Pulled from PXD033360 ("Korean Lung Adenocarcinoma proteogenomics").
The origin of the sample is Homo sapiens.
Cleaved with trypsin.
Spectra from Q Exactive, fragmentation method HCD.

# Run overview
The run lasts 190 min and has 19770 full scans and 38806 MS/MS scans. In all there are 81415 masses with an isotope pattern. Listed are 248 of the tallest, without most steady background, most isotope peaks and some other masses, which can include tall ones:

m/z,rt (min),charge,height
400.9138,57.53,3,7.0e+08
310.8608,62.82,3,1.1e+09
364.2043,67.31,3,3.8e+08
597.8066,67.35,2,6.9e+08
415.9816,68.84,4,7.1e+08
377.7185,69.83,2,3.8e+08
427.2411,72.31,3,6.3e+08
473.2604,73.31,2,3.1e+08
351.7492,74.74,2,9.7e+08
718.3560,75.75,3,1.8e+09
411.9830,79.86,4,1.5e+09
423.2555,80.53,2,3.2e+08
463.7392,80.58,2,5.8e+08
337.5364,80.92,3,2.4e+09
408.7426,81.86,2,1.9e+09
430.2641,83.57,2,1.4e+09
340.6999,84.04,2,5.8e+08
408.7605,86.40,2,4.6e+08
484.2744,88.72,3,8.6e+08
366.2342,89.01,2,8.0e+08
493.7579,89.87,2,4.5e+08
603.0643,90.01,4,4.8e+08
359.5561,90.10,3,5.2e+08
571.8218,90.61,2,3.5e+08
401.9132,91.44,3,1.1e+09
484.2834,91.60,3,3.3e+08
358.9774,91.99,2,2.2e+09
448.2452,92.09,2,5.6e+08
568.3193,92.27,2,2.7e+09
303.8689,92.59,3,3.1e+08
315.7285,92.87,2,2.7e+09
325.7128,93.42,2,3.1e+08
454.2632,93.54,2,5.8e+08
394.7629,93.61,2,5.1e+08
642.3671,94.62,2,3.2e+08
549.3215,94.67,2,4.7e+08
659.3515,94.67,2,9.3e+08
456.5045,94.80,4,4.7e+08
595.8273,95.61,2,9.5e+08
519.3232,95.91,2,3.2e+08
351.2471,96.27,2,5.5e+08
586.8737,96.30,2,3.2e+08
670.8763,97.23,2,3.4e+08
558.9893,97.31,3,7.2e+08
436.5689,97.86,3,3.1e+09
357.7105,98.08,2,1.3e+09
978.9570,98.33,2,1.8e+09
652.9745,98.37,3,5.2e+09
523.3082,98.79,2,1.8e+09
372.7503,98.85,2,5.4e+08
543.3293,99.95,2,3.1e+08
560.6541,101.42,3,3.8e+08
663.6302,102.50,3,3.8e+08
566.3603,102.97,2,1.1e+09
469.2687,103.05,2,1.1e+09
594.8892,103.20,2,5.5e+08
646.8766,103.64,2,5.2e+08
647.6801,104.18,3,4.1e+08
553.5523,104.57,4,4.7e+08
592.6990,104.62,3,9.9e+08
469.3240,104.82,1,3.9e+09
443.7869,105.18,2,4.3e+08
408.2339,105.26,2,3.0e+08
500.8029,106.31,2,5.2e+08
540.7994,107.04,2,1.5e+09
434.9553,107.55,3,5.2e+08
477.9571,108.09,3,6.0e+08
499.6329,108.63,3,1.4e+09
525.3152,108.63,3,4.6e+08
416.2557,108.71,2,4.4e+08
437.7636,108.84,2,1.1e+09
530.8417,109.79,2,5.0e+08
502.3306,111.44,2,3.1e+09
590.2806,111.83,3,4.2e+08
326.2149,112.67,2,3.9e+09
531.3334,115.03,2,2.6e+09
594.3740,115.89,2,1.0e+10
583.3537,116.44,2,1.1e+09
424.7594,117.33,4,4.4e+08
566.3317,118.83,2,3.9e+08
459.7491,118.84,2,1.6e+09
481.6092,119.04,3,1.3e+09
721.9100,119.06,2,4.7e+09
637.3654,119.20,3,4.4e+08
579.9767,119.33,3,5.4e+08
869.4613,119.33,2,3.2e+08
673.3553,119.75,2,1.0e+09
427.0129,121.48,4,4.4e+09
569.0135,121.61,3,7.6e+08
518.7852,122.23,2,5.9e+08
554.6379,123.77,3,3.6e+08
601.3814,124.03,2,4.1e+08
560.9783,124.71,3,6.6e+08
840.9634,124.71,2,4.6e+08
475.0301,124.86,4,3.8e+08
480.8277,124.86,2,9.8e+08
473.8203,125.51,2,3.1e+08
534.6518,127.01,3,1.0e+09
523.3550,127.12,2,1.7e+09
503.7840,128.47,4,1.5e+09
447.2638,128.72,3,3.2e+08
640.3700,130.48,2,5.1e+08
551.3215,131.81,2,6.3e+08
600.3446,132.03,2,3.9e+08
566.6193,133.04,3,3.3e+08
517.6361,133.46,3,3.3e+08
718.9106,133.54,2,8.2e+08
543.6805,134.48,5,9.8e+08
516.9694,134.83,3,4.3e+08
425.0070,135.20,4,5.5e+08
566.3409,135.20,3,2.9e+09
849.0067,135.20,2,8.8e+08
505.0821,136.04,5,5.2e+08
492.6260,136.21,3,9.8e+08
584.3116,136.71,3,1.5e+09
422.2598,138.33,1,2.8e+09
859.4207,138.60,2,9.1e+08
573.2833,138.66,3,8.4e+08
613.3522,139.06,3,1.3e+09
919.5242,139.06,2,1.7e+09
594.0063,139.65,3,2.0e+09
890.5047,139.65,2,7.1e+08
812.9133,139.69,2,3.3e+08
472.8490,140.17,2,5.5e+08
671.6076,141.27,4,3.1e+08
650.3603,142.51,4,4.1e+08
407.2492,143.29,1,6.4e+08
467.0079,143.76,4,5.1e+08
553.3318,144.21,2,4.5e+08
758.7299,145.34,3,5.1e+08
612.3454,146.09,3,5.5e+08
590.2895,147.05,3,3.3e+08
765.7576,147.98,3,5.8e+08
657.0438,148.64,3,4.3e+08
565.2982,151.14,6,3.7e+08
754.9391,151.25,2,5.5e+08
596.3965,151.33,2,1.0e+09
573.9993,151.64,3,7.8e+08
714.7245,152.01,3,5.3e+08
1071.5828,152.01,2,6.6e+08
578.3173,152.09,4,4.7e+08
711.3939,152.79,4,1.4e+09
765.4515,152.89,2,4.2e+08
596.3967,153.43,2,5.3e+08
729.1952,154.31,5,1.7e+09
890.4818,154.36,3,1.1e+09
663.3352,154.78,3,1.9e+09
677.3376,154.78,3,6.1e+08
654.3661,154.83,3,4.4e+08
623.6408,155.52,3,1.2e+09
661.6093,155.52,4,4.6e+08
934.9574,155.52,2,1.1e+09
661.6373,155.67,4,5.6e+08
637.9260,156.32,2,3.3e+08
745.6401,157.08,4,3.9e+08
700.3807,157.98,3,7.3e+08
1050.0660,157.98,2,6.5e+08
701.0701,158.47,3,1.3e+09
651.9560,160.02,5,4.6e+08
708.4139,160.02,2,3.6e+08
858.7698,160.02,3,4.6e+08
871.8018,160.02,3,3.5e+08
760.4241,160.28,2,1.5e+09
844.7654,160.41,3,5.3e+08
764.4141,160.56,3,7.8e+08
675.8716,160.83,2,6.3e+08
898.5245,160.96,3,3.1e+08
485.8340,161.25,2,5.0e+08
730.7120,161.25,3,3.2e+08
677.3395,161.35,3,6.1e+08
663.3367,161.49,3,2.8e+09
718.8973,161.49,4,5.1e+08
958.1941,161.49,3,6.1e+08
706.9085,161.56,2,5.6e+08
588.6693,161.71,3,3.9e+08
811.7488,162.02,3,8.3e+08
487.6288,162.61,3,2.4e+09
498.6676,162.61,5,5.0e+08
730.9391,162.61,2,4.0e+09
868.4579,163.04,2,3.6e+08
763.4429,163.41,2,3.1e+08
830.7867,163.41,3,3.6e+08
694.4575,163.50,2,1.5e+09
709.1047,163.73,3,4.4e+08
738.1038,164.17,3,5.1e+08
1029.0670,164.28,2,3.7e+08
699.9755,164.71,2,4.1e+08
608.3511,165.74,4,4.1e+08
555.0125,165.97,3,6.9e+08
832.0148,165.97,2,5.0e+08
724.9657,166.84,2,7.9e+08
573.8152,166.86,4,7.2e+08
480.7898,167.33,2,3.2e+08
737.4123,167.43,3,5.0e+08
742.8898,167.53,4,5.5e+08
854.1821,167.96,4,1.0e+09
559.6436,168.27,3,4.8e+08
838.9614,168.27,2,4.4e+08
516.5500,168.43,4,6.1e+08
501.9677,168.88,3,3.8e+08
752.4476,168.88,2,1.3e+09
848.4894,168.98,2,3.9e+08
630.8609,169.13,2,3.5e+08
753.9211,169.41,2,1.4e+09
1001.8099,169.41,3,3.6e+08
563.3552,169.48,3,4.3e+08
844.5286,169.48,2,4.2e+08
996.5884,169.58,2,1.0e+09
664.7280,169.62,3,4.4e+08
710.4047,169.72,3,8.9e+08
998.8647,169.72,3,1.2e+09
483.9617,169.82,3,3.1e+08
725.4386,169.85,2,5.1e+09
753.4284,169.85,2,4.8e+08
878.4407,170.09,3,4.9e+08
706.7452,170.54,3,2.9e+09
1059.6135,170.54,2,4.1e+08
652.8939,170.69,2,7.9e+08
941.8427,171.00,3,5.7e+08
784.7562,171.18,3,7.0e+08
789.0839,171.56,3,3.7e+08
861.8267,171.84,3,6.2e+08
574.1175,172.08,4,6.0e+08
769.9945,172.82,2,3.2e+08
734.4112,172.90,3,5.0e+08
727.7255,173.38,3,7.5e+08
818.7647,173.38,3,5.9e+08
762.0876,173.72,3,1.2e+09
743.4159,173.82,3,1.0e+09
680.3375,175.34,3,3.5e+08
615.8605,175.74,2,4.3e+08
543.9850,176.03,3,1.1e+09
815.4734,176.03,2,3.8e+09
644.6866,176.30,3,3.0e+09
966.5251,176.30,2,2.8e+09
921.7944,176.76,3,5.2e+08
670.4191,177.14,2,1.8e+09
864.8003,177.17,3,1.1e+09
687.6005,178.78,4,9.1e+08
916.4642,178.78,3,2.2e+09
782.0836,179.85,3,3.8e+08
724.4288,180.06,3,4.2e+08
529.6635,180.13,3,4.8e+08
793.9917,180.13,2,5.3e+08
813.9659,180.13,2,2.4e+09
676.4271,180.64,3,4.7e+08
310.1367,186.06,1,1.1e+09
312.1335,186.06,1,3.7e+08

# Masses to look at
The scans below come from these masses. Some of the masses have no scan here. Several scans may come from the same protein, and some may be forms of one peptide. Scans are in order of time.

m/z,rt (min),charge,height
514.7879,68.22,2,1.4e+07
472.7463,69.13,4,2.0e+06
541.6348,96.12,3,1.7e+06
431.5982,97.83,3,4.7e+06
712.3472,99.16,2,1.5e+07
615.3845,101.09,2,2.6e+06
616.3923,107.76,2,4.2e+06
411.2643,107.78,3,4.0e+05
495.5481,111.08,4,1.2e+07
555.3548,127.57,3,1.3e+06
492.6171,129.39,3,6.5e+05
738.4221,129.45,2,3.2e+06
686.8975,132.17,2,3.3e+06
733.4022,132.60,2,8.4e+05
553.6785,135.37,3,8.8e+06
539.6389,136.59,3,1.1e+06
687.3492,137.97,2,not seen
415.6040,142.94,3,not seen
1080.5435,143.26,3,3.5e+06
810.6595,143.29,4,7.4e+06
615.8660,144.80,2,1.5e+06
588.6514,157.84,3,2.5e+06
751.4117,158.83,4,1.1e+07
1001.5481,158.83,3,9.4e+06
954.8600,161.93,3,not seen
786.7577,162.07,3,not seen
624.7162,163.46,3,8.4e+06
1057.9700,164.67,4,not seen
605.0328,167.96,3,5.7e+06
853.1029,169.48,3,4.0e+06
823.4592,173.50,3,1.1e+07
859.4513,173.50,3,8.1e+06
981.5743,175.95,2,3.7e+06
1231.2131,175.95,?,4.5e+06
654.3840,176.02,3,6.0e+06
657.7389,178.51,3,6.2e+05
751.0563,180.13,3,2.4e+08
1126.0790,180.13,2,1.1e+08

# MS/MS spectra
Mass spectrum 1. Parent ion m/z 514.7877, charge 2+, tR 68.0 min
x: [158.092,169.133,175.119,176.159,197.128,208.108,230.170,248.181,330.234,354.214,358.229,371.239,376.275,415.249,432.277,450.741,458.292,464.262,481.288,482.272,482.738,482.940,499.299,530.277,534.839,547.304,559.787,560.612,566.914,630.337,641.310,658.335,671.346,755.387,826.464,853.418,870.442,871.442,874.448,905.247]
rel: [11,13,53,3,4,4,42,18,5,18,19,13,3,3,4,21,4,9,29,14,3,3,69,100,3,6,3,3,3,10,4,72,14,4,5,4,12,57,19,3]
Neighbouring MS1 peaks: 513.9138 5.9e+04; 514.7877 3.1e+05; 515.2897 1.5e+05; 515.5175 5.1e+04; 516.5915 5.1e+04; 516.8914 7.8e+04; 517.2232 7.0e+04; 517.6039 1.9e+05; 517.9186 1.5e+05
Candidates:
* (tmt)-QGDQPVR	99%
Protein: Sarcoplasmic/endoplasmic reticulum calcium ATPase 3 (ATP2A3, Q93084)
Interpreted peaks: 175.12 = y1, 371.24 = y3, 499.30 = y4, 671.35 = y6, 358.23 = b1, 415.25 = b2, 530.28 = b3, 658.34 = b4, 755.39 = b5, 158.09 = y1-NH3, 354.21 = y3-NH3, 481.29 = y4-H2O, 482.27 = y4-NH3, 641.31 = b4-NH3, 330.23 = a1, 630.34 = a4, 169.13 = int. PV-CO, 197.13 = int. PV, 230.17 = intact tag

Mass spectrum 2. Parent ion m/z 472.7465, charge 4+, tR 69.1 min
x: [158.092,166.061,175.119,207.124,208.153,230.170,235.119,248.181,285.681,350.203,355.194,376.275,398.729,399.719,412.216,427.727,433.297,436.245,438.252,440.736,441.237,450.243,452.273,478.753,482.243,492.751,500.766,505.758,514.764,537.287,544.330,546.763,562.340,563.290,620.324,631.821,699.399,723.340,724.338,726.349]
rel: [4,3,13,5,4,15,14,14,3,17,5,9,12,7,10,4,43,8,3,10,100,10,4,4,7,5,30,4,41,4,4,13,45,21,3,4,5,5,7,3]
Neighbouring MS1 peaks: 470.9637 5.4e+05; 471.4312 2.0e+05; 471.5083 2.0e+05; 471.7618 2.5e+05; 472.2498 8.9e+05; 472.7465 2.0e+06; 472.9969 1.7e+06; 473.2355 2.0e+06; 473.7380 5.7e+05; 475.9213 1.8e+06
Candidates:
* (tmt)-M(ox)REAETEPHEGK(tmt)	99%
Protein: Protein BUD31 homolog (BUD31, P41223)
Interpreted peaks: 376.28 = y1, 433.30 = y2, 562.34 = y3, 699.40 = y4, 350.20 = y4²⁺, 398.73 = y5²⁺, 482.24 = b6²⁺, 546.76 = b7²⁺, 544.33 = y3-H2O, 230.17 = intact tag

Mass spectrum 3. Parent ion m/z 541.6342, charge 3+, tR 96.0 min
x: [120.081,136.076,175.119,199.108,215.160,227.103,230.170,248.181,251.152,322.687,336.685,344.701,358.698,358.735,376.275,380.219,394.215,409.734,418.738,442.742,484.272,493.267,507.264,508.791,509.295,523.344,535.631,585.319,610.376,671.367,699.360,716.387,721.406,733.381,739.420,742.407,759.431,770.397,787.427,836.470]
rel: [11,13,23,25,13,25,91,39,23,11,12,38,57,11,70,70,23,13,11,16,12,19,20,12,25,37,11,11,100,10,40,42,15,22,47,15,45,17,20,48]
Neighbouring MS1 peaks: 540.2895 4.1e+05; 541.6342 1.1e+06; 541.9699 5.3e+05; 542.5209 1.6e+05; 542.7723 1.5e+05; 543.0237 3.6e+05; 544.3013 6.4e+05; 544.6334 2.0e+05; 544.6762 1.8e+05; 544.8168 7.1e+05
Candidates:
* (tmt)-RDTNAPESFK(tmt)	99%
Protein: Thyroid receptor-interacting protein 11 (TRIP11, Q15643)
Interpreted peaks: 376.28 = y1, 523.34 = y2, 610.38 = y3, 739.42 = y4, 836.47 = y5, 418.74 = y5²⁺, 251.15 = b2²⁺, 716.39 = b4, 358.70 = b4²⁺, 787.43 = b5, 394.22 = b5²⁺, 442.74 = b6²⁺, 507.26 = b7²⁺, 721.41 = y4-H2O, 409.73 = y5-H2O²⁺, 484.27 = b2-NH3, 585.32 = b3-NH3, 699.36 = b4-NH3, 770.40 = b5-NH3, 759.43 = a5, 535.63 = prec-H2O³⁺, 199.11 = int. PE-CO, 227.10 = int. PE, 120.08 = imm(F), 230.17 = intact tag

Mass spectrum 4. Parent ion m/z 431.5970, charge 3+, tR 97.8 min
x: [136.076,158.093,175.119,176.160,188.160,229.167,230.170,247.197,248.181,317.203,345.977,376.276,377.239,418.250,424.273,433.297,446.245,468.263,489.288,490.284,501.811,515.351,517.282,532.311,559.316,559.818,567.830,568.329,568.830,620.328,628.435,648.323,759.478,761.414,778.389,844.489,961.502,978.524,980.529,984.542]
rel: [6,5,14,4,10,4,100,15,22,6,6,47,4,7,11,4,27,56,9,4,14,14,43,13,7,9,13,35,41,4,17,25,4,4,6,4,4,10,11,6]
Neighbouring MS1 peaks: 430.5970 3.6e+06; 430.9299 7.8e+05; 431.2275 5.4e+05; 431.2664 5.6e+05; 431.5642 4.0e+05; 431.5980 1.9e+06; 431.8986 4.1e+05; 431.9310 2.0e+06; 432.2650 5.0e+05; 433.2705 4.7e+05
Candidates:
* (tmt)-SEAMLRK(tmt)	99%
Protein: SEC14-like protein 2 (SEC14L2, O76054)
Interpreted peaks: 376.28 = y1, 424.27 = y5²⁺, 317.20 = b1, 446.25 = b2, 517.28 = b3, 648.32 = b4, 761.41 = b5, 515.35 = y2-NH3, 628.44 = y3-NH3, 759.48 = y4-NH3, 418.25 = a2, 489.29 = a3, 620.33 = a4, 230.17 = intact tag

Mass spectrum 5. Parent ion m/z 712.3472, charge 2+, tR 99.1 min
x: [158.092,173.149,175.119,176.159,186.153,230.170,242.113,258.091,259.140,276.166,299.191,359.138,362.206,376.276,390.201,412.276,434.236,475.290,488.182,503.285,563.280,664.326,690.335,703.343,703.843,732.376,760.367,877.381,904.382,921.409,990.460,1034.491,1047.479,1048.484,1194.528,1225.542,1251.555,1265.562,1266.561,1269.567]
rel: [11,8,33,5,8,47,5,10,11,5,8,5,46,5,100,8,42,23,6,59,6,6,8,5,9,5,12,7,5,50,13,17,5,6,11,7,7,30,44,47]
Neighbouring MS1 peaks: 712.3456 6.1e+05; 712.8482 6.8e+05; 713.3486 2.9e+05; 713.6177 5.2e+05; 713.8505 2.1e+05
Candidates:
* (tmt)-C(cam)LPC(cam)TEGTTR	99%
Protein: Complement factor B (CFB, P00751)
Interpreted peaks: 175.12 = y1, 276.17 = y2, 434.24 = y4, 563.28 = y5, 664.33 = y6, 921.41 = y8, 1034.49 = y9, 390.20 = b1, 503.29 = b2, 760.37 = b4, 990.46 = b6, 1047.48 = b7, 158.09 = y1-NH3, 259.14 = y2-NH3, 904.38 = y8-NH3, 362.21 = a1, 475.29 = a2, 732.38 = a4, 703.34 = prec-H2O²⁺, 258.09 = int. PC(cam), 359.14 = int. PC(cam)T, 488.18 = int. PC(cam)TE, 230.17 = intact tag, 703.84 = prec-H2O²⁺ M+1, 1048.48 = b7 M+1

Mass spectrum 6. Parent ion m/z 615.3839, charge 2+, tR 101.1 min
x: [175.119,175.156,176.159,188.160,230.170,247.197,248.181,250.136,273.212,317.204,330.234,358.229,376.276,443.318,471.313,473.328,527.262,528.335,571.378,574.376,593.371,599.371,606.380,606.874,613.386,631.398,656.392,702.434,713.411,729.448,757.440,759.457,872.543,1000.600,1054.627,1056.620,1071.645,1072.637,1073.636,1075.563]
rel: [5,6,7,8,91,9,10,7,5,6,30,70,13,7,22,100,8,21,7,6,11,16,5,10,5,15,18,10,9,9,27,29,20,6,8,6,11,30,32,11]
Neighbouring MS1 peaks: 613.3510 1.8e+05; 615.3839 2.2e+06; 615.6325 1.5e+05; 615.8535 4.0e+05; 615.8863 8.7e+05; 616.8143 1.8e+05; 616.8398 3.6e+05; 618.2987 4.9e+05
Candidates:
* (tmt)-QLGAGTPK(tmt)	99%
Protein: SEC14-like protein 2 (SEC14L2, O76054)
Interpreted peaks: 376.28 = y1, 473.33 = y2, 574.38 = y3, 631.40 = y4, 702.43 = y5, 759.46 = y6, 872.54 = y7, 358.23 = b1, 471.31 = b2, 528.34 = b3, 599.37 = b4, 656.39 = b5, 757.44 = b6, 613.39 = y4-H2O, 330.23 = a1, 443.32 = a2, 571.38 = a4, 729.45 = a6, 606.38 = prec-H2O²⁺, 606.87 = prec-NH3²⁺, 230.17 = intact tag

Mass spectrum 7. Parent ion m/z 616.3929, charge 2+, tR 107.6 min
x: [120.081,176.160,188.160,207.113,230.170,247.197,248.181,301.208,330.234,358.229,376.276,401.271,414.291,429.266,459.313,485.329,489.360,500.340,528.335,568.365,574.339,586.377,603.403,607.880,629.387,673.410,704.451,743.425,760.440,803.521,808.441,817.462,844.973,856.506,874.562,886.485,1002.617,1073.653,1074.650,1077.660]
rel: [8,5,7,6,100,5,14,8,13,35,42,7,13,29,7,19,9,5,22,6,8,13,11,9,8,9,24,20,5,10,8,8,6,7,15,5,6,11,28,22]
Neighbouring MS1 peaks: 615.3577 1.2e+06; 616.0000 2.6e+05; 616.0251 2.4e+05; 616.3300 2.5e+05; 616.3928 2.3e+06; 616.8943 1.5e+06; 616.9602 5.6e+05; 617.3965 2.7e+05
Candidates:
* (tmt)-QAVTNLK(tmt)	99%
Protein: Thyroid receptor-interacting protein 11 (TRIP11, Q15643)
Interpreted peaks: 376.28 = y1, 489.36 = y2, 603.40 = y3, 704.45 = y4, 803.52 = y5, 874.56 = y6, 358.23 = b1, 429.27 = b2, 528.34 = b3, 629.39 = b4, 743.43 = b5, 856.51 = b6, 586.38 = y3-NH3, 330.23 = a1, 401.27 = a2, 500.34 = a3, 607.88 = prec-NH3²⁺, 230.17 = intact tag

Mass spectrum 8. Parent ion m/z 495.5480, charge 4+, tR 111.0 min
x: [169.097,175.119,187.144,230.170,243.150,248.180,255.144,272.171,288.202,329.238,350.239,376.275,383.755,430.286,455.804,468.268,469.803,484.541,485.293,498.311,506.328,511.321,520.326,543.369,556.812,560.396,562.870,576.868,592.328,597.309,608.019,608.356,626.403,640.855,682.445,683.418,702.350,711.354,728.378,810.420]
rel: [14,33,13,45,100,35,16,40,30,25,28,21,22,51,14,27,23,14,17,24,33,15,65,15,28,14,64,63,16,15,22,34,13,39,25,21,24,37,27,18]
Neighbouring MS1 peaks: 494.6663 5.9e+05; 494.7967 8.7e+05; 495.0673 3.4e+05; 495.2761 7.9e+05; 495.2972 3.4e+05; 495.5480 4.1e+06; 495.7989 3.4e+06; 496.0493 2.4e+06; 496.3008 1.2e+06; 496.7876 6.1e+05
Candidates:
* (tmt)-VTIRPAATLVNEGRPR	99%
Protein: Protein mono-ADP-ribosyltransferase PARP14 (PARP14, Q460N5)
Interpreted peaks: 175.12 = y1, 272.17 = y2, 485.29 = y4, 243.15 = y4²⁺, 728.38 = y6, 556.81 = y10²⁺, 592.33 = y11²⁺, 640.86 = y12²⁺, 329.24 = b1, 430.29 = b2, 543.37 = b3, 350.24 = b4²⁺, 469.80 = b7²⁺, 520.33 = b8²⁺, 576.87 = b9²⁺, 626.40 = b10²⁺, 683.42 = b11²⁺, 255.14 = y2-NH3, 468.27 = y4-NH3, 597.31 = y5-NH3, 711.35 = y6-NH3, 810.42 = y7-NH3, 682.45 = b4-NH3, 511.32 = b8-H2O²⁺, 169.10 = int. PA, 230.17 = intact tag

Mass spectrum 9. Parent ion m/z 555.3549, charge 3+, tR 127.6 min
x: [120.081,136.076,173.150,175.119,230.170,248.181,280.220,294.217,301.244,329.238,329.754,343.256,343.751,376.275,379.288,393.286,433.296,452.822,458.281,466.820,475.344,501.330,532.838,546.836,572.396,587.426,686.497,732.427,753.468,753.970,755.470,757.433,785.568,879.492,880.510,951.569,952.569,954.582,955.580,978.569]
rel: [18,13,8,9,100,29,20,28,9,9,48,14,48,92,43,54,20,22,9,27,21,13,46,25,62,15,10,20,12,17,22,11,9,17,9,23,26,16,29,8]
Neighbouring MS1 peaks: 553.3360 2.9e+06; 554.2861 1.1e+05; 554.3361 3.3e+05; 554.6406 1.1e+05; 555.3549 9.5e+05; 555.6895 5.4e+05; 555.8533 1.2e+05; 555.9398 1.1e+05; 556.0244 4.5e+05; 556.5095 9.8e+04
Candidates:
* (tmt)-K(tmt)VVFC(cam)PVK(tmt)	99%
Protein: SUMO-activating enzyme subunit 1 (SAE1, Q9UBE0)
Interpreted peaks: 376.28 = y1, 475.34 = y2, 572.40 = y3, 732.43 = y4, 879.49 = y5, 978.57 = y6, 587.43 = b1, 294.22 = b1²⁺, 686.50 = b2, 343.75 = b2²⁺, 785.57 = b3, 393.29 = b3²⁺, 466.82 = b4²⁺, 546.84 = b5²⁺, 120.08 = imm(F), 230.17 = intact tag

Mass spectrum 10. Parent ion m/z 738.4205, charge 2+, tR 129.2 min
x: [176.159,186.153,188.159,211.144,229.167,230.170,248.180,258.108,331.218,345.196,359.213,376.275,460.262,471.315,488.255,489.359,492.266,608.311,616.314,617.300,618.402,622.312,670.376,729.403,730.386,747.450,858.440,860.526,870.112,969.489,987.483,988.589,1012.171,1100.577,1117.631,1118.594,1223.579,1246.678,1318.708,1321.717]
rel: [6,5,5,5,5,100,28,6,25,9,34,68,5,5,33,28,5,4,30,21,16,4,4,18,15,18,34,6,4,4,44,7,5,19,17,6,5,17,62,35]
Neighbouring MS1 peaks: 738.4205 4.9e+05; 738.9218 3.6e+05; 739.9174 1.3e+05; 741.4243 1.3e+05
Candidates:
* (tmt)-EEQIEELK(tmt)	99%
Protein: Thyroid receptor-interacting protein 11 (TRIP11, Q15643)
Interpreted peaks: 376.28 = y1, 489.36 = y2, 618.40 = y3, 747.45 = y4, 860.53 = y5, 988.59 = y6, 1117.63 = y7, 359.21 = b1, 488.26 = b2, 616.31 = b3, 729.40 = b4, 858.44 = b5, 987.48 = b6, 1100.58 = b7, 331.22 = a1, 460.26 = a2, 258.11 = int. EQ, 230.17 = intact tag

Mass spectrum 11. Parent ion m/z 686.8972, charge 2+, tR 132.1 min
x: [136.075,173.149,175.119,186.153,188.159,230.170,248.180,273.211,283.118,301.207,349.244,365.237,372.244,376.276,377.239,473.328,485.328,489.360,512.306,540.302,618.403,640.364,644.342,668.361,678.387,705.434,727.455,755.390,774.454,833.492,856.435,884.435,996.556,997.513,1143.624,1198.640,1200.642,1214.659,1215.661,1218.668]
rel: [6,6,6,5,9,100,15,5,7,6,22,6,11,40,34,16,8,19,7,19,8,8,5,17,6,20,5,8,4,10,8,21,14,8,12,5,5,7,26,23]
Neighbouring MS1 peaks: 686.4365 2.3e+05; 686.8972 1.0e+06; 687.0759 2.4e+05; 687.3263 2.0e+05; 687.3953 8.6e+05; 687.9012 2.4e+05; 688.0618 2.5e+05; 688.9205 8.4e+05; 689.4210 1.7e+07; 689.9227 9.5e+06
Candidates:
* (tmt)-FYQSEIK(tmt)	99%
Protein: Protein mono-ADP-ribosyltransferase PARP14 (PARP14, Q460N5)
Interpreted peaks: 376.28 = y1, 489.36 = y2, 618.40 = y3, 705.43 = y4, 833.49 = y5, 996.56 = y6, 377.24 = b1, 540.30 = b2, 668.36 = b3, 755.39 = b4, 884.44 = b5, 997.51 = b6, 349.24 = a1, 512.31 = a2, 640.36 = a3, 856.44 = a5, 678.39 = prec-NH3²⁺, 136.08 = imm(Y), 230.17 = intact tag

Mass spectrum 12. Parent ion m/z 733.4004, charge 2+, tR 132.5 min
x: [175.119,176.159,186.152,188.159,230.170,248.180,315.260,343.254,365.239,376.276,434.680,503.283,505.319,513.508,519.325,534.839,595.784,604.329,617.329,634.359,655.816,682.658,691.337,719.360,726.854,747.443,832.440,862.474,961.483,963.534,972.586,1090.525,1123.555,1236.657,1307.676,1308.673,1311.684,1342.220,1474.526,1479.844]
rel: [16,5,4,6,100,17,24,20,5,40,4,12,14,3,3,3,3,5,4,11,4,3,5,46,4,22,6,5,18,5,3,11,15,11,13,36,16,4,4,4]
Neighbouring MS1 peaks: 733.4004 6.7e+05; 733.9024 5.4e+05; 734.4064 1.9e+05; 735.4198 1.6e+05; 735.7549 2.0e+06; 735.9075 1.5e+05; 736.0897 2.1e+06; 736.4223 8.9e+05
Candidates:
* (tmt)-LC(cam)TDLEEK(tmt)	99%
Protein: Thyroid receptor-interacting protein 11 (TRIP11, Q15643)
Interpreted peaks: 376.28 = y1, 505.32 = y2, 634.36 = y3, 747.44 = y4, 862.47 = y5, 963.53 = y6, 1123.56 = y7, 343.25 = b1, 503.28 = b2, 604.33 = b3, 719.36 = b4, 832.44 = b5, 961.48 = b6, 1090.53 = b7, 617.33 = y3-NH3, 315.26 = a1, 230.17 = intact tag

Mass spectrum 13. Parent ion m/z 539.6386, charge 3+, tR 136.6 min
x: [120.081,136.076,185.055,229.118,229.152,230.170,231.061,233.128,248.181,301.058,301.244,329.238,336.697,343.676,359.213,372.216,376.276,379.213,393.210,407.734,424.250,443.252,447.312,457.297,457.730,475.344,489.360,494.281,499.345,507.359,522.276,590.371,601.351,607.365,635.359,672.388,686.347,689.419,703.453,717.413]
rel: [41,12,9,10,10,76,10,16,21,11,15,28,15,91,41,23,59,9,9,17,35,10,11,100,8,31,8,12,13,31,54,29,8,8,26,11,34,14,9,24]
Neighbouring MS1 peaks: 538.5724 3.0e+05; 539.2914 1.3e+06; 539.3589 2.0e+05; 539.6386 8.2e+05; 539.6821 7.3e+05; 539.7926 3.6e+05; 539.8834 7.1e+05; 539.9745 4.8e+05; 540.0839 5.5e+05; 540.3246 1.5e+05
Candidates:
* (tmt)-GHFDVEIDVK(tmt)	99%
Protein: Adenosylhomocysteinase (AHCY, P23526)
Interpreted peaks: 376.28 = y1, 475.34 = y2, 590.37 = y3, 703.45 = y4, 424.25 = b2, 686.35 = b4, 343.68 = b4²⁺, 393.21 = b5²⁺, 457.73 = b6²⁺, 120.08 = imm(F), 230.17 = intact tag

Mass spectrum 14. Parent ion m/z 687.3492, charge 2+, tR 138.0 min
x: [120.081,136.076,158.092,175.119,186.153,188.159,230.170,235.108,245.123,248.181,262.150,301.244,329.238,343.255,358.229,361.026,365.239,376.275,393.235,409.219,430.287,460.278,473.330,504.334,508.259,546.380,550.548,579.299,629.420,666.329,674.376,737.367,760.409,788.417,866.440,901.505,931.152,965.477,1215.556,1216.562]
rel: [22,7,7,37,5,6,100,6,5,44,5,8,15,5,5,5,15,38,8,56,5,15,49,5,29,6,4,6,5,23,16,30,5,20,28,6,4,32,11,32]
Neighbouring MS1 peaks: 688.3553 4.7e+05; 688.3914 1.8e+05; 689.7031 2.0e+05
Candidates:
* (tmt)-YDASAIDFSR	99%
Protein: ETS-related transcription factor Elf-3 (ELF3, P78545)
Interpreted peaks: 175.12 = y1, 262.15 = y2, 409.22 = y3, 866.44 = y8, 393.24 = b1, 508.26 = b2, 579.30 = b3, 666.33 = b4, 737.37 = b5, 965.48 = b7, 158.09 = y1-NH3, 245.12 = y2-NH3, 365.24 = a1, 235.11 = int. FS, 120.08 = imm(F), 136.08 = imm(Y), 230.17 = intact tag

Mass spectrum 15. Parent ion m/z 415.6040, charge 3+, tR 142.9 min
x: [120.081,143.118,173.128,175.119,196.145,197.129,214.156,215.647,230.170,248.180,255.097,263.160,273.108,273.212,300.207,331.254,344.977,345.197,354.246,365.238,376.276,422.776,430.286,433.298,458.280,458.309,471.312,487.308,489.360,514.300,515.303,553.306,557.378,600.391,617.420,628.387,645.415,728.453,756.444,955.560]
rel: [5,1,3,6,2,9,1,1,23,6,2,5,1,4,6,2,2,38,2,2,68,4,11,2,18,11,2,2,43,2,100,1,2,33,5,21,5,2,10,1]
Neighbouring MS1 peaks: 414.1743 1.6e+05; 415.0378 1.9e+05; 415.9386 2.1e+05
Candidates:
* (tmt)-DIGLQIK(tmt)	99%
Protein: Interferon-induced GTP-binding protein Mx2 (MX2, P20592)
Interpreted peaks: 376.28 = y1, 489.36 = y2, 617.42 = y3, 345.20 = b1, 458.28 = b2, 515.30 = b3, 628.39 = b4, 756.44 = b5, 600.39 = y3-NH3, 430.29 = a2, 487.31 = a3, 728.45 = a5, 230.17 = intact tag

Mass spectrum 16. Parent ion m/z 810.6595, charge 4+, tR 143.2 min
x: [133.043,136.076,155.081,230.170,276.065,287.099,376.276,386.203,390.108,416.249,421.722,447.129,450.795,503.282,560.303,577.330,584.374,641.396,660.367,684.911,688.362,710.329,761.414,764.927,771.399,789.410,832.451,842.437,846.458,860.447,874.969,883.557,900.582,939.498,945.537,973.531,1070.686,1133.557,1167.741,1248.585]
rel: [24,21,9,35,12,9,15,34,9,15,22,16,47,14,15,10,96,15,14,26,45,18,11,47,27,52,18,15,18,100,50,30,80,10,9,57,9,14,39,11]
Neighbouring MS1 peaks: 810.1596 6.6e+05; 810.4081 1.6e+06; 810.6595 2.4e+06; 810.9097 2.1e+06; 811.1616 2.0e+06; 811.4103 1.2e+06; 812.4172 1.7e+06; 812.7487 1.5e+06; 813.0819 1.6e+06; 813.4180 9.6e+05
Candidates:
* (tmt)-WSGQTAIC(cam)DNGAGYC(cam)SNPGIPIGTRK(tmt) via the M+1 peak	98%
Protein: Complement factor B (CFB, P00751)
Interpreted peaks: 376.28 = y1, 900.58 = y6, 450.80 = y6²⁺, 1070.69 = y8, 1167.74 = y9, 584.37 = y9²⁺, 641.40 = y10²⁺, 684.91 = y11²⁺, 764.93 = y12²⁺, 846.46 = y13²⁺, 874.97 = y14²⁺, 416.25 = b1, 503.28 = b2, 560.30 = b3, 688.36 = b4, 789.41 = b5, 860.45 = b6, 973.53 = b7, 1133.56 = b8, 1248.59 = b9, 883.56 = y6-NH3, 771.40 = b5-H2O, 842.44 = b6-H2O, 660.37 = a4, 761.41 = a5, 832.45 = a6, 945.54 = a7, 155.08 = int. PG, 276.07 = int. C(cam)D, 287.10 = int. DNG, 390.11 = int. C(cam)DN, 447.13 = int. C(cam)DNG, 133.04 = imm(C(cam)), 136.08 = imm(Y), 230.17 = intact tag

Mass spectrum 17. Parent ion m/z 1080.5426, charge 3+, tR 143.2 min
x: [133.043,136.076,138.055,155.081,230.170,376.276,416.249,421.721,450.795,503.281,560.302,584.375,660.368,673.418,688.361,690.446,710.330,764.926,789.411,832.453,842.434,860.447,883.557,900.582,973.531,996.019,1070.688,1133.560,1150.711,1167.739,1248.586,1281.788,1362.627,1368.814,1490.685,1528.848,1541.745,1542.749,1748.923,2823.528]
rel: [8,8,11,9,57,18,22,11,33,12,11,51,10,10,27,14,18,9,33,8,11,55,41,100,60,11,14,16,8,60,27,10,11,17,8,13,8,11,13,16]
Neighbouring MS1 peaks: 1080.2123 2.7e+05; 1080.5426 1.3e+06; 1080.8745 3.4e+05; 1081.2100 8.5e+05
Candidates:
* (tmt)-WSGQTAIC(cam)DNGAGYC(cam)SNPGIPIGTRK(tmt) via the M+1 peak	99%
Protein: Complement factor B (CFB, P00751)
Interpreted peaks: 376.28 = y1, 690.45 = y4, 900.58 = y6, 450.80 = y6²⁺, 1070.69 = y8, 1167.74 = y9, 584.38 = y9²⁺, 1281.79 = y10, 1368.81 = y11, 1528.85 = y12, 764.93 = y12²⁺, 1748.92 = y14, 996.02 = y17²⁺, 416.25 = b1, 503.28 = b2, 560.30 = b3, 688.36 = b4, 789.41 = b5, 860.45 = b6, 973.53 = b7, 1133.56 = b8, 1248.59 = b9, 1362.63 = b10, 1490.69 = b12, 673.42 = y4-NH3, 883.56 = y6-NH3, 1150.71 = y9-NH3, 842.43 = b6-H2O, 660.37 = a4, 832.45 = a6, 155.08 = int. PG, 133.04 = imm(C(cam)), 136.08 = imm(Y), 230.17 = intact tag

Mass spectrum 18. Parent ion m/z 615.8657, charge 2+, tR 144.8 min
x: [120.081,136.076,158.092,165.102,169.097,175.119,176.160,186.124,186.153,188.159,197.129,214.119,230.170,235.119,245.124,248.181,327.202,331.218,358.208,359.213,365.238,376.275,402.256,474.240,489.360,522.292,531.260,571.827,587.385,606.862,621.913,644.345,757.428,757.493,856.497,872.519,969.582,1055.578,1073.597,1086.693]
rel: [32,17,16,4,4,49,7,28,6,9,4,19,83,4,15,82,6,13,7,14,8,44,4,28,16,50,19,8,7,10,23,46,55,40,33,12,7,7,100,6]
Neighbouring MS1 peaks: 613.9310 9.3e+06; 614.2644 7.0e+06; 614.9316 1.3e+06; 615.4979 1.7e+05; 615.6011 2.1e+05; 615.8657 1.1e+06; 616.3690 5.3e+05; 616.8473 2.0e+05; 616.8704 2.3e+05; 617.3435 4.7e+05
Candidates:
* (tmt)-EDGILVLSR	99%
Protein: Protein disulfide-isomerase A2 (PDIA2, Q13087)
Interpreted peaks: 175.12 = y1, 587.39 = y5, 757.49 = y7, 872.52 = y8, 359.21 = b1, 474.24 = b2, 531.26 = b3, 644.35 = b4, 757.43 = b5, 856.50 = b6, 969.58 = b7, 158.09 = y1-NH3, 245.12 = y2-NH3, 358.21 = y3-NH3, 331.22 = a1, 606.86 = prec-H2O²⁺, 230.17 = intact tag

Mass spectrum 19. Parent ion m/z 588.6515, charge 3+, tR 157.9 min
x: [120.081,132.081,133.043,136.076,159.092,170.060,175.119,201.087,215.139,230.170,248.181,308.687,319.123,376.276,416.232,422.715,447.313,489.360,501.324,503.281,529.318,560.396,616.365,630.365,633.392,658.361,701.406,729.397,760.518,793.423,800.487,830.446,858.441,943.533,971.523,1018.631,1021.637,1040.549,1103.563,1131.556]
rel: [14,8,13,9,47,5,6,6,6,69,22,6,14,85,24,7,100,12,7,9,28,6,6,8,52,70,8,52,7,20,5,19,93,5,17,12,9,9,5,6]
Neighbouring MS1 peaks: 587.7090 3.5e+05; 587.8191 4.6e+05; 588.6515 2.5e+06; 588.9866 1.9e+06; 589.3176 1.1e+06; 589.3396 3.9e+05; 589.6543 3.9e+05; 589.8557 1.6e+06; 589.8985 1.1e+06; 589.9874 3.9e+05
Candidates:
* (tmt)-GEIEAELC(cam)WAK(tmt)	99%
Protein: Thyroid receptor-interacting protein 11 (TRIP11, Q15643)
Interpreted peaks: 376.28 = y1, 447.31 = y2, 633.39 = y3, 793.42 = y4, 416.23 = b2, 529.32 = b3, 658.36 = b4, 729.40 = b5, 858.44 = b6, 971.52 = b7, 1131.56 = b8, 616.37 = y3-NH3, 308.69 = y3-NH3²⁺, 501.32 = a3, 630.37 = a4, 701.41 = a5, 830.45 = a6, 943.53 = a7, 1103.56 = a8, 201.09 = int. EA, 133.04 = imm(C(cam)), 159.09 = imm(W), 230.17 = intact tag

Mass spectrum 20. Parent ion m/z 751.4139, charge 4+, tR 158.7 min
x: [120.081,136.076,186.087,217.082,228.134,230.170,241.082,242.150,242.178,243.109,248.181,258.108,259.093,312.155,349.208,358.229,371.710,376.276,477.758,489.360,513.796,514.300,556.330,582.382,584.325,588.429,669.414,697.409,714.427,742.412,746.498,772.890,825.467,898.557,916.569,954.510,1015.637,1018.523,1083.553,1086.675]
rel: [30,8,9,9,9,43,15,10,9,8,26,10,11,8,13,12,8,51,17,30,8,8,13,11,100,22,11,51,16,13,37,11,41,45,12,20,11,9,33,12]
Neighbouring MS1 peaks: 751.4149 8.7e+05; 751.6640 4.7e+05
Candidates:
* (tmt)-AGPELQEELDTVGQGVAVSM(ox)GTVLK(tmt)	90%
Protein: Protein mono-ADP-ribosyltransferase PARP14 (PARP14, Q460N5)
Interpreted peaks: 376.28 = y1, 489.36 = y2, 588.43 = y3, 746.50 = y5, 358.23 = b2, 584.33 = b4, 697.41 = b5, 825.47 = b6, 954.51 = b7, 1083.55 = b8, 916.57 = y7-CH4SO, 1015.64 = y8-CH4SO, 1086.68 = y9-CH4SO, 556.33 = a4, 669.41 = a5, 186.09 = int. GQ, 217.08 = int. DT, 228.13 = int. GVA, 241.08 = int. EE-H2O, 242.15 = int. LQ, 243.11 = int. GQG, 258.11 = int. QE, 259.09 = int. EE, 230.17 = intact tag

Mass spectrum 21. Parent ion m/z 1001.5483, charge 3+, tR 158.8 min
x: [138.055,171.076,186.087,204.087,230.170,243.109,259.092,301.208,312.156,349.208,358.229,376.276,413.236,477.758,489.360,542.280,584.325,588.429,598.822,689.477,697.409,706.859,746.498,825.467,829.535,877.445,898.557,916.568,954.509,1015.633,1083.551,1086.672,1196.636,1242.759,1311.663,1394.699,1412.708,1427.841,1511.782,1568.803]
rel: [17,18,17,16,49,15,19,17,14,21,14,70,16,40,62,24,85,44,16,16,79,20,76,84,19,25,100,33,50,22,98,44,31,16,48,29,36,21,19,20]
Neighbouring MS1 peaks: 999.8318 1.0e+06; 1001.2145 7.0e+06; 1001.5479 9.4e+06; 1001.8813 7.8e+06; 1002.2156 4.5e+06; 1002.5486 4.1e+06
The same neutral mass as scan 20, at another charge and at about the same time. Recurring here: scan 20's b5, b6, b7, b8, y1, y2, y3 and y5.
Candidates:
* (tmt)-AGPELQEELDTVGQGVAVSM(ox)GTVLK(tmt)	90%
Protein: Protein mono-ADP-ribosyltransferase PARP14 (PARP14, Q460N5)
Interpreted peaks: 376.28 = y1, 489.36 = y2, 588.43 = y3, 689.48 = y4, 746.50 = y5, 301.21 = b1, 358.23 = b2, 584.33 = b4, 697.41 = b5, 825.47 = b6, 954.51 = b7, 1083.55 = b8, 1196.64 = b9, 1311.66 = b10, 1412.71 = b11, 1511.78 = b12, 1568.80 = b13, 829.54 = y6-CH4SO, 916.57 = y7-CH4SO, 1015.63 = y8-CH4SO, 1086.67 = y9-CH4SO, 1242.76 = y11-CH4SO, 1427.84 = y13-CH4SO, 1394.70 = b11-H2O, 186.09 = int. GQ, 243.11 = int. GQG, 259.09 = int. EE, 230.17 = intact tag

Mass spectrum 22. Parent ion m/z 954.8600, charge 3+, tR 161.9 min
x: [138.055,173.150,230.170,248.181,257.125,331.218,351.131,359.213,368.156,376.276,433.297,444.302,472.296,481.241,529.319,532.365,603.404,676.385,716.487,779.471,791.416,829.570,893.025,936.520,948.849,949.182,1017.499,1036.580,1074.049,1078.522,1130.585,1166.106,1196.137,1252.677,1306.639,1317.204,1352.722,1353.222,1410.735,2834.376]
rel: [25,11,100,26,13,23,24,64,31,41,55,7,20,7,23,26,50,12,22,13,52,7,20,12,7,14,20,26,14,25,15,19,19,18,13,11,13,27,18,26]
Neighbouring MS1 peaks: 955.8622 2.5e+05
Candidates:
* (tmt)-ELGFDASEVELTRNNELIAVGK(tmt)	99%
Protein: CCN family member 1 (CCN1, O00622)
Interpreted peaks: 376.28 = y1, 433.30 = y2, 532.37 = y3, 603.40 = y4, 716.49 = y5, 829.57 = y6, 893.03 = y14²⁺, 1036.58 = y17²⁺, 1196.14 = y20²⁺, 1252.68 = y21²⁺, 359.21 = b1, 472.30 = b2, 529.32 = b3, 676.39 = b4, 791.42 = b5, 1078.52 = b8, 1306.64 = b10, 1017.50 = b16²⁺, 1074.05 = b17²⁺, 1130.59 = b18²⁺, 1166.11 = b19²⁺, 331.22 = a1, 444.30 = a2, 948.85 = prec-H2O³⁺, 949.18 = prec-NH3³⁺, 230.17 = intact tag

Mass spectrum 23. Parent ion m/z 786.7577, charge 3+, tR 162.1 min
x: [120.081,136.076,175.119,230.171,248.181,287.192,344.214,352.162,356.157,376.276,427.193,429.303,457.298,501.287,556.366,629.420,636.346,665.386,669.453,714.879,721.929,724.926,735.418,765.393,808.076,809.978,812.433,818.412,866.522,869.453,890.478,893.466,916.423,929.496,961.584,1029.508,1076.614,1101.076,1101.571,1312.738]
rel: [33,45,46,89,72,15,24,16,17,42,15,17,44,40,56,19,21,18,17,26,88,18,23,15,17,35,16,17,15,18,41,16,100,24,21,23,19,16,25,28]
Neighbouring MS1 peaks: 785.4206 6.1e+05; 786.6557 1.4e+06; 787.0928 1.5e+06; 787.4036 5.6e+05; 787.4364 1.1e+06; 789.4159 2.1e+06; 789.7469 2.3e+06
Candidates:
* (tmt)-GVDNGEDIPRDLLVGIYQR	99%
Protein: IQ motif and SEC7 domain-containing protein 2 (IQSEC2, Q5JU85)
Interpreted peaks: 175.12 = y1, 636.35 = y5, 735.42 = y6, 961.58 = y8, 1076.61 = y9, 665.39 = y11²⁺, 721.93 = y12²⁺, 929.50 = y16²⁺, 287.19 = b1, 501.29 = b3, 916.42 = b7, 1029.51 = b8, 812.43 = b13²⁺, 890.48 = b15²⁺, 1312.74 = y11-NH3, 136.08 = imm(Y), 230.17 = intact tag

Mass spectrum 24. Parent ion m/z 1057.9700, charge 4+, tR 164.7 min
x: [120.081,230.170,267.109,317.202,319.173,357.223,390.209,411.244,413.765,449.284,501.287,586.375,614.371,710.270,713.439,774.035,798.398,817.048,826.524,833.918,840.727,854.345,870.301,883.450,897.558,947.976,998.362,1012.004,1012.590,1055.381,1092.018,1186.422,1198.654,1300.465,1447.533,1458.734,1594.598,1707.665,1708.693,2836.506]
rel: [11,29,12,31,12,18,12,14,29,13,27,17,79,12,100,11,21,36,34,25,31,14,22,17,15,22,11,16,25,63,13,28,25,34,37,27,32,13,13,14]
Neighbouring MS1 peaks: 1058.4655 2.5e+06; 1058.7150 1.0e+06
Candidates:
* (tmt)-SPSIVLADADMEHAVEQC(cam)HEALFFNMGQC(cam)C(cam)C(cam)AGSR via the M+2 peak	99%
Protein: Aldehyde dehydrogenase X, mitochondrial (ALDH1B1, P30837)
Interpreted peaks: 319.17 = y3, 390.21 = y4, 710.27 = y6, 870.30 = y7, 998.36 = y8, 1055.38 = y9, 1186.42 = y10, 1300.47 = y11, 1447.53 = y12, 1594.60 = y13, 854.35 = y14²⁺, 317.20 = b1, 501.29 = b3, 614.37 = b4, 713.44 = b5, 826.52 = b6, 897.56 = b7, 1012.59 = b8, 1198.65 = b10, 1458.73 = b12, 798.40 = b13²⁺, 833.92 = b14²⁺, 883.45 = b15²⁺, 947.98 = b16²⁺, 1012.00 = b17²⁺, 1092.02 = b18²⁺, 774.04 = b19³⁺, 817.05 = b20³⁺, 840.73 = b21³⁺, 267.11 = y5-NH3²⁺, 586.38 = a4, 120.08 = imm(F), 230.17 = intact tag

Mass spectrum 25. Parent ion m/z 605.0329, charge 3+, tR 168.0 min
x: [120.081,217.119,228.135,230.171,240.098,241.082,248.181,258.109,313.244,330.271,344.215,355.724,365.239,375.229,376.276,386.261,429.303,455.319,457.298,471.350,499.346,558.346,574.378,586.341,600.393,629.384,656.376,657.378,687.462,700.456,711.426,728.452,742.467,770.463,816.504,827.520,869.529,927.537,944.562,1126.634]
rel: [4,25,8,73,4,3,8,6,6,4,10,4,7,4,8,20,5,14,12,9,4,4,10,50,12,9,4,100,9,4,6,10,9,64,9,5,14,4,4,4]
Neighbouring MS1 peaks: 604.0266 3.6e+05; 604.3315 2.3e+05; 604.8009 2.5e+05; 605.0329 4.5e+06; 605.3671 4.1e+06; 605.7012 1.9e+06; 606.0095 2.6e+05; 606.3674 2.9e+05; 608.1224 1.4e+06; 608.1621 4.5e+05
Candidates:
* (tmt)-NLEAIVQEIK(tmt)PT	99%
Protein: NADP-dependent malic enzyme (ME1, P48163)
Interpreted peaks: 217.12 = y2, 574.38 = y3, 687.46 = y4, 816.50 = y5, 944.56 = y6, 344.22 = b1, 457.30 = b2, 586.34 = b3, 657.38 = b4, 770.46 = b5, 869.53 = b6, 1126.63 = b8, 927.54 = y6-NH3, 429.30 = a2, 558.35 = a3, 629.38 = a4, 742.47 = a5, 228.14 = int. VQ, 240.10 = int. QE-H2O, 258.11 = int. QE, 455.32 = int. K(tmt)P, 471.35 = int. IK(tmt), 600.39 = int. EIK(tmt), 728.45 = int. QEIK(tmt), 230.17 = intact tag

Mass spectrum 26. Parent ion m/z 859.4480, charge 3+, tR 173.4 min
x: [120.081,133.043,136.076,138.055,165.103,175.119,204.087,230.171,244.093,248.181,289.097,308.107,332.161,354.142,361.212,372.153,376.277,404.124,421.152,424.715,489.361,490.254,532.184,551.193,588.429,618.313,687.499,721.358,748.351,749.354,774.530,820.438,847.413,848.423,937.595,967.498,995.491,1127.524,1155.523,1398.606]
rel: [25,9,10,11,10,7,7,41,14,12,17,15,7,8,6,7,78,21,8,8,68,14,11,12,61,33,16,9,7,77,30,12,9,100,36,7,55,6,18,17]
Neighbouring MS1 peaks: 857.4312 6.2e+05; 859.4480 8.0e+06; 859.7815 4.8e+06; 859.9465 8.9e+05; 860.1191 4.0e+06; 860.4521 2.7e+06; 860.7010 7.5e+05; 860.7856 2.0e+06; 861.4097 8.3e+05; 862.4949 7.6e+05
Candidates:
* (tmt)-MEQMVFC(cam)QDQIYSVVLK(tmt)	99%
Protein: Interferon-induced GTP-binding protein Mx2 (MX2, P20592)
Interpreted peaks: 376.28 = y1, 489.36 = y2, 588.43 = y3, 687.50 = y4, 774.53 = y5, 937.60 = y6, 361.21 = b1, 490.25 = b2, 618.31 = b3, 749.35 = b4, 848.42 = b5, 995.49 = b6, 1155.52 = b7, 1398.61 = b9, 721.36 = a4, 967.50 = a6, 1127.52 = a7, 244.09 = int. QD, 289.10 = int. C(cam)Q, 308.11 = int. FC(cam), 372.15 = int. QDQ, 404.12 = int. C(cam)QD, 532.18 = int. C(cam)QDQ, 551.19 = int. FC(cam)QD, 120.08 = imm(F), 133.04 = imm(C(cam)), 136.08 = imm(Y), 230.17 = intact tag

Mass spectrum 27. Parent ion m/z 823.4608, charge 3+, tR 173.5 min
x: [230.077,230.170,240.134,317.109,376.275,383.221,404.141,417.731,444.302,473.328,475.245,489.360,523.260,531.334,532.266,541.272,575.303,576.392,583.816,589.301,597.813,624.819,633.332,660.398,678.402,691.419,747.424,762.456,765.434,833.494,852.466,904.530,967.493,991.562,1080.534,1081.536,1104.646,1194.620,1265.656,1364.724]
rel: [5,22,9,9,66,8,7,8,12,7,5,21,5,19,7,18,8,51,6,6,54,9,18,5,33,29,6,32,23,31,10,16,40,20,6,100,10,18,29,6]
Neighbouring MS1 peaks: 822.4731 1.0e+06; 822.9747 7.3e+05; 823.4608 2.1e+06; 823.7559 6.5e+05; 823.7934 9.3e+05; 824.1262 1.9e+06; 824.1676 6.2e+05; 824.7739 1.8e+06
Candidates:
* (tmt)-TLSFSSDNIAVLSAAADSIK(tmt)	99%
Protein: WD repeat-containing protein 3 (WDR3, Q9UNX4)
Interpreted peaks: 376.28 = y1, 489.36 = y2, 576.39 = y3, 691.42 = y4, 762.46 = y5, 833.49 = y6, 904.53 = y7, 991.56 = y8, 1104.65 = y9, 444.30 = b2, 531.33 = b3, 678.40 = b4, 765.43 = b5, 852.47 = b6, 967.49 = b7, 1081.54 = b8, 1194.62 = b9, 1265.66 = b10, 1364.72 = b11, 660.40 = b4-H2O, 747.42 = b5-H2O, 230.08 = int. DN, 317.11 = int. SDN, 404.14 = int. SSDN, 230.17 = intact tag

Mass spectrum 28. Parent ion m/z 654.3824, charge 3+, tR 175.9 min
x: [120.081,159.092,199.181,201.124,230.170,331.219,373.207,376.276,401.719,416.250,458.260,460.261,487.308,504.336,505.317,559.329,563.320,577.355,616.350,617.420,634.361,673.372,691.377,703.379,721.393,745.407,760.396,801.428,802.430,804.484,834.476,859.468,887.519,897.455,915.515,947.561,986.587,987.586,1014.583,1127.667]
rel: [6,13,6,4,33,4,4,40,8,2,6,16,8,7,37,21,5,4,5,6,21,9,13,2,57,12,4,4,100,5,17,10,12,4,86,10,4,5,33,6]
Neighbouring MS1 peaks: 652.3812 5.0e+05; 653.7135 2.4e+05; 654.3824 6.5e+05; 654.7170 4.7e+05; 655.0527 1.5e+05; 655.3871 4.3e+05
Candidates:
* (tmt)-TEVWGLVLLSEEK(tmt)	99%
Protein: WD repeat-containing protein 3 (WDR3, Q9UNX4)
Interpreted peaks: 376.28 = y1, 505.32 = y2, 634.36 = y3, 721.39 = y4, 834.48 = y5, 947.56 = y6, 331.22 = b1, 460.26 = b2, 559.33 = b3, 745.41 = b4, 802.43 = b5, 915.52 = b6, 1014.58 = b7, 1127.67 = b8, 487.31 = y2-H2O, 616.35 = y3-H2O, 703.38 = y4-H2O, 887.52 = a6, 986.59 = a7, 201.12 = int. LS, 159.09 = imm(W), 230.17 = intact tag, 987.59 = a7 M+1
Further peaks fit a co-eluting peptide: (tmt)-SFLINFIHTLENQR [z=3] - 577.36 = b3, 760.40 = y6, 804.48 = b5, 897.46 = y7

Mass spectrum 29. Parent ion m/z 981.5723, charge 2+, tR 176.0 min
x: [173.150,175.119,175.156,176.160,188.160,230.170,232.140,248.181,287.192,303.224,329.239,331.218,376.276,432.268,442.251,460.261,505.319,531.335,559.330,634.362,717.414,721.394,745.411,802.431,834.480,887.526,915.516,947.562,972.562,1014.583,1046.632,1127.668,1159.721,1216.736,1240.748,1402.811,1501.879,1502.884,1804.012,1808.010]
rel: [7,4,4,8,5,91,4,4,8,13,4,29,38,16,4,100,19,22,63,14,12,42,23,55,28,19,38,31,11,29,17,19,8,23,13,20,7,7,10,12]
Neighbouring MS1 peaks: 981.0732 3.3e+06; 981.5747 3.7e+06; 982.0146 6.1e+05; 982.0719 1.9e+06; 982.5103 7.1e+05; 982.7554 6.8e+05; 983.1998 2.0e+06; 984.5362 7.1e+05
Candidates:
* (tmt)-TEVWGLVLLSEEK(tmt) via the M+1 peak	99%
Protein: WD repeat-containing protein 3 (WDR3, Q9UNX4)
Interpreted peaks: 376.28 = y1, 505.32 = y2, 634.36 = y3, 721.39 = y4, 834.48 = y5, 947.56 = y6, 1046.63 = y7, 1159.72 = y8, 1216.74 = y9, 1402.81 = y10, 1501.88 = y11, 331.22 = b1, 460.26 = b2, 559.33 = b3, 745.41 = b4, 802.43 = b5, 915.52 = b6, 1014.58 = b7, 1127.67 = b8, 1240.75 = b9, 442.25 = b2-H2O, 303.22 = a1, 432.27 = a2, 531.34 = a3, 717.41 = a4, 887.53 = a6, 972.56 = prec-NH3²⁺, 230.17 = intact tag, 1502.88 = y11 M+1

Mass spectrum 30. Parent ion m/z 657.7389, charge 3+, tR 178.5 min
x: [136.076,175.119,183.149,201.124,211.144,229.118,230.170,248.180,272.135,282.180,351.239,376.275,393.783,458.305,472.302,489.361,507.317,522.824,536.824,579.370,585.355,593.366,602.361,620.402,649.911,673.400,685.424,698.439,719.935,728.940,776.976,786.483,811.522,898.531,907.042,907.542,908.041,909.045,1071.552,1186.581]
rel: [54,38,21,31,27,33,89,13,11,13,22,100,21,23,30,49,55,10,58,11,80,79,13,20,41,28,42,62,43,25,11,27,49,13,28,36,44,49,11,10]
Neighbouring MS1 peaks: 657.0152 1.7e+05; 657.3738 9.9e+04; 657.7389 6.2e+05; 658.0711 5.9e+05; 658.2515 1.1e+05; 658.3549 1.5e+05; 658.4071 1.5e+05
Candidates:
* (tmt)-NK(tmt)IEELLASLLNR	99%
Protein: DNA polymerase iota (POLI, Q9UNA4)
Interpreted peaks: 175.12 = y1, 602.36 = y5, 673.40 = y6, 786.48 = y7, 351.24 = b2²⁺, 472.30 = b4²⁺, 536.82 = b5²⁺, 593.37 = b6²⁺, 649.91 = b7²⁺, 685.42 = b8²⁺, 728.94 = b9²⁺, 272.14 = y2-NH3, 719.94 = b9-H2O²⁺, 776.98 = b10-NH3²⁺, 230.17 = intact tag

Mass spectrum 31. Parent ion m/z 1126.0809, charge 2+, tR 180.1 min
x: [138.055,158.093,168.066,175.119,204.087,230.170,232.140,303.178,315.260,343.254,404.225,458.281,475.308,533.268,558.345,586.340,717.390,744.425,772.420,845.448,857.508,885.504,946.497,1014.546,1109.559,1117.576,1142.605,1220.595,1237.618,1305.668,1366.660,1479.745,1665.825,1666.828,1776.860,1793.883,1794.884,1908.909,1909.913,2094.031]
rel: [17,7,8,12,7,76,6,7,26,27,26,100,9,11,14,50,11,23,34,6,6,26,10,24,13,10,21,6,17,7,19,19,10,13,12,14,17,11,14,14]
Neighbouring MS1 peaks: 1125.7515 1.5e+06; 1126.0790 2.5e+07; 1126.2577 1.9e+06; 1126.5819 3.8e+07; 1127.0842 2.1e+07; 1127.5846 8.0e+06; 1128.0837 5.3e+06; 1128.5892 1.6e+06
Candidates:
* (tmt)-IDQWLEQYTQAIETAGR	99%
Protein: Lymphocyte-specific protein 1 (LSP1, P33241)
Interpreted peaks: 175.12 = y1, 232.14 = y2, 303.18 = y3, 404.23 = y4, 533.27 = y5, 717.39 = y7, 845.45 = y8, 946.50 = y9, 1109.56 = y10, 1237.62 = y11, 1366.66 = y12, 1479.75 = y13, 1665.83 = y14, 1793.88 = y15, 1908.91 = y16, 343.25 = b1, 458.28 = b2, 586.34 = b3, 772.42 = b4, 885.50 = b5, 1014.55 = b6, 1142.61 = b7, 1305.67 = b8, 158.09 = y1-NH3, 1220.60 = y11-NH3, 1776.86 = y15-NH3, 315.26 = a1, 558.35 = a3, 744.43 = a4, 857.51 = a5, 1117.58 = prec-NH3²⁺, 230.17 = intact tag, 1666.83 = y14 M+1, 1794.88 = y15 M+1, 1909.91 = y16 M+1

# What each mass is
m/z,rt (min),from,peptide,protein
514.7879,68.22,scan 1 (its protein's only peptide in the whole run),(tmt)-QGDQPVR,ATP2A3 (rests on one peptide)
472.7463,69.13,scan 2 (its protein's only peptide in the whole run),(tmt)-M(ox)REAETEPHEGK(tmt),BUD31 (rests on one peptide)
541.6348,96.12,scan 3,(tmt)-RDTNAPESFK(tmt),TRIP11
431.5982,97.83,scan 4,(tmt)-SEAMLRK(tmt),SEC14L2
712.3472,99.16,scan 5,(tmt)-C(cam)LPC(cam)TEGTTR,CFB
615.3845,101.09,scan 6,(tmt)-QLGAGTPK(tmt),SEC14L2
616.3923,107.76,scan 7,(tmt)-QAVTNLK(tmt),TRIP11
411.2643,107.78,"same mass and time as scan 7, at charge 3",(tmt)-QAVTNLK(tmt),TRIP11
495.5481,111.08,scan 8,(tmt)-VTIRPAATLVNEGRPR,PARP14
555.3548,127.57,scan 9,(tmt)-K(tmt)VVFC(cam)PVK(tmt),SAE1
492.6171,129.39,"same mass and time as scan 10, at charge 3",(tmt)-EEQIEELK(tmt),TRIP11
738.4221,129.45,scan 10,(tmt)-EEQIEELK(tmt),TRIP11
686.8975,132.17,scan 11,(tmt)-FYQSEIK(tmt),PARP14
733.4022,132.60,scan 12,(tmt)-LC(cam)TDLEEK(tmt),TRIP11
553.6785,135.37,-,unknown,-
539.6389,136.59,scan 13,(tmt)-GHFDVEIDVK(tmt),AHCY
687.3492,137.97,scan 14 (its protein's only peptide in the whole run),(tmt)-YDASAIDFSR,ELF3 (rests on one peptide)
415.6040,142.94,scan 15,(tmt)-DIGLQIK(tmt),MX2
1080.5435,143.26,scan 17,(tmt)-WSGQTAIC(cam)DNGAGYC(cam)SNPGIPIGTRK(tmt) via the M+1 peak,CFB
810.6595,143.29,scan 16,(tmt)-WSGQTAIC(cam)DNGAGYC(cam)SNPGIPIGTRK(tmt) via the M+1 peak,CFB
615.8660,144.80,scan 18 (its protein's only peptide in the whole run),(tmt)-EDGILVLSR,PDIA2 (rests on one peptide)
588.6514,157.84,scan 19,(tmt)-GEIEAELC(cam)WAK(tmt),TRIP11
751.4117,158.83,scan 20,(tmt)-AGPELQEELDTVGQGVAVSM(ox)GTVLK(tmt),PARP14
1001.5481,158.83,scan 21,(tmt)-AGPELQEELDTVGQGVAVSM(ox)GTVLK(tmt),PARP14
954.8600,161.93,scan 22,(tmt)-ELGFDASEVELTRNNELIAVGK(tmt),CCN1
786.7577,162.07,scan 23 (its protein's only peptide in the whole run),(tmt)-GVDNGEDIPRDLLVGIYQR,IQSEC2 (rests on one peptide)
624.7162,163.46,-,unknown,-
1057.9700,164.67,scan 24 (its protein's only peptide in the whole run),(tmt)-SPSIVLADADMEHAVEQC(cam)HEALFFNMGQC(cam)C(cam)C(cam)AGSR via the M+2 peak,ALDH1B1 (rests on one peptide)
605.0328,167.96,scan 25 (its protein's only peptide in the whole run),(tmt)-NLEAIVQEIK(tmt)PT,ME1 (rests on one peptide)
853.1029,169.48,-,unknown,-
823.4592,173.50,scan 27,(tmt)-TLSFSSDNIAVLSAAADSIK(tmt),WDR3
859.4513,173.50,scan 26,(tmt)-MEQMVFC(cam)QDQIYSVVLK(tmt),MX2
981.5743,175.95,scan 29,(tmt)-TEVWGLVLLSEEK(tmt) via the M+1 peak,WDR3
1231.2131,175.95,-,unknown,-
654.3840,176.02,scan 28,(tmt)-TEVWGLVLLSEEK(tmt),WDR3
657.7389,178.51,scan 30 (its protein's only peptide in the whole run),(tmt)-NK(tmt)IEELLASLLNR,POLI (rests on one peptide)
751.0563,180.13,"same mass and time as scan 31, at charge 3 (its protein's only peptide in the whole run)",(tmt)-IDQWLEQYTQAIETAGR,LSP1 (rests on one peptide)
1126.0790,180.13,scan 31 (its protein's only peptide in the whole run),(tmt)-IDQWLEQYTQAIETAGR,LSP1 (rests on one peptide)

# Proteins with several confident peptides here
- Scans 3, 7, 10, 12 and 19: 5 peptides of Thyroid receptor-interacting protein 11 (TRIP11, Q15643). These scans cover residues 74-81, 719-729, 1442-1448, 1744-1751 and 1897-1906 of its 1979 residues.
- Scans 4 and 6: 2 peptides of SEC14-like protein 2 (SEC14L2, O76054). These scans cover residues 52-58 and 396-403 of its 403 residues.
- Scans 5, 16 and 17: 2 peptides of Complement factor B (CFB, P00751). These scans cover residues 151-176 and 596-605 of its 764 residues.
- Scans 8, 11, 20 and 21: 3 peptides of Protein mono-ADP-ribosyltransferase PARP14 (PARP14, Q460N5). These scans cover residues 364-379, 760-766 and 1054-1078 of its 1801 residues.
- Scans 15 and 26: 2 peptides of Interferon-induced GTP-binding protein Mx2 (MX2, P20592). These scans cover residues 240-246 and 574-590 of its 715 residues.
- Scans 27, 28 and 29: 2 peptides of WD repeat-containing protein 3 (WDR3, Q9UNX4). These scans cover residues 192-204 and 420-439 of its 943 residues.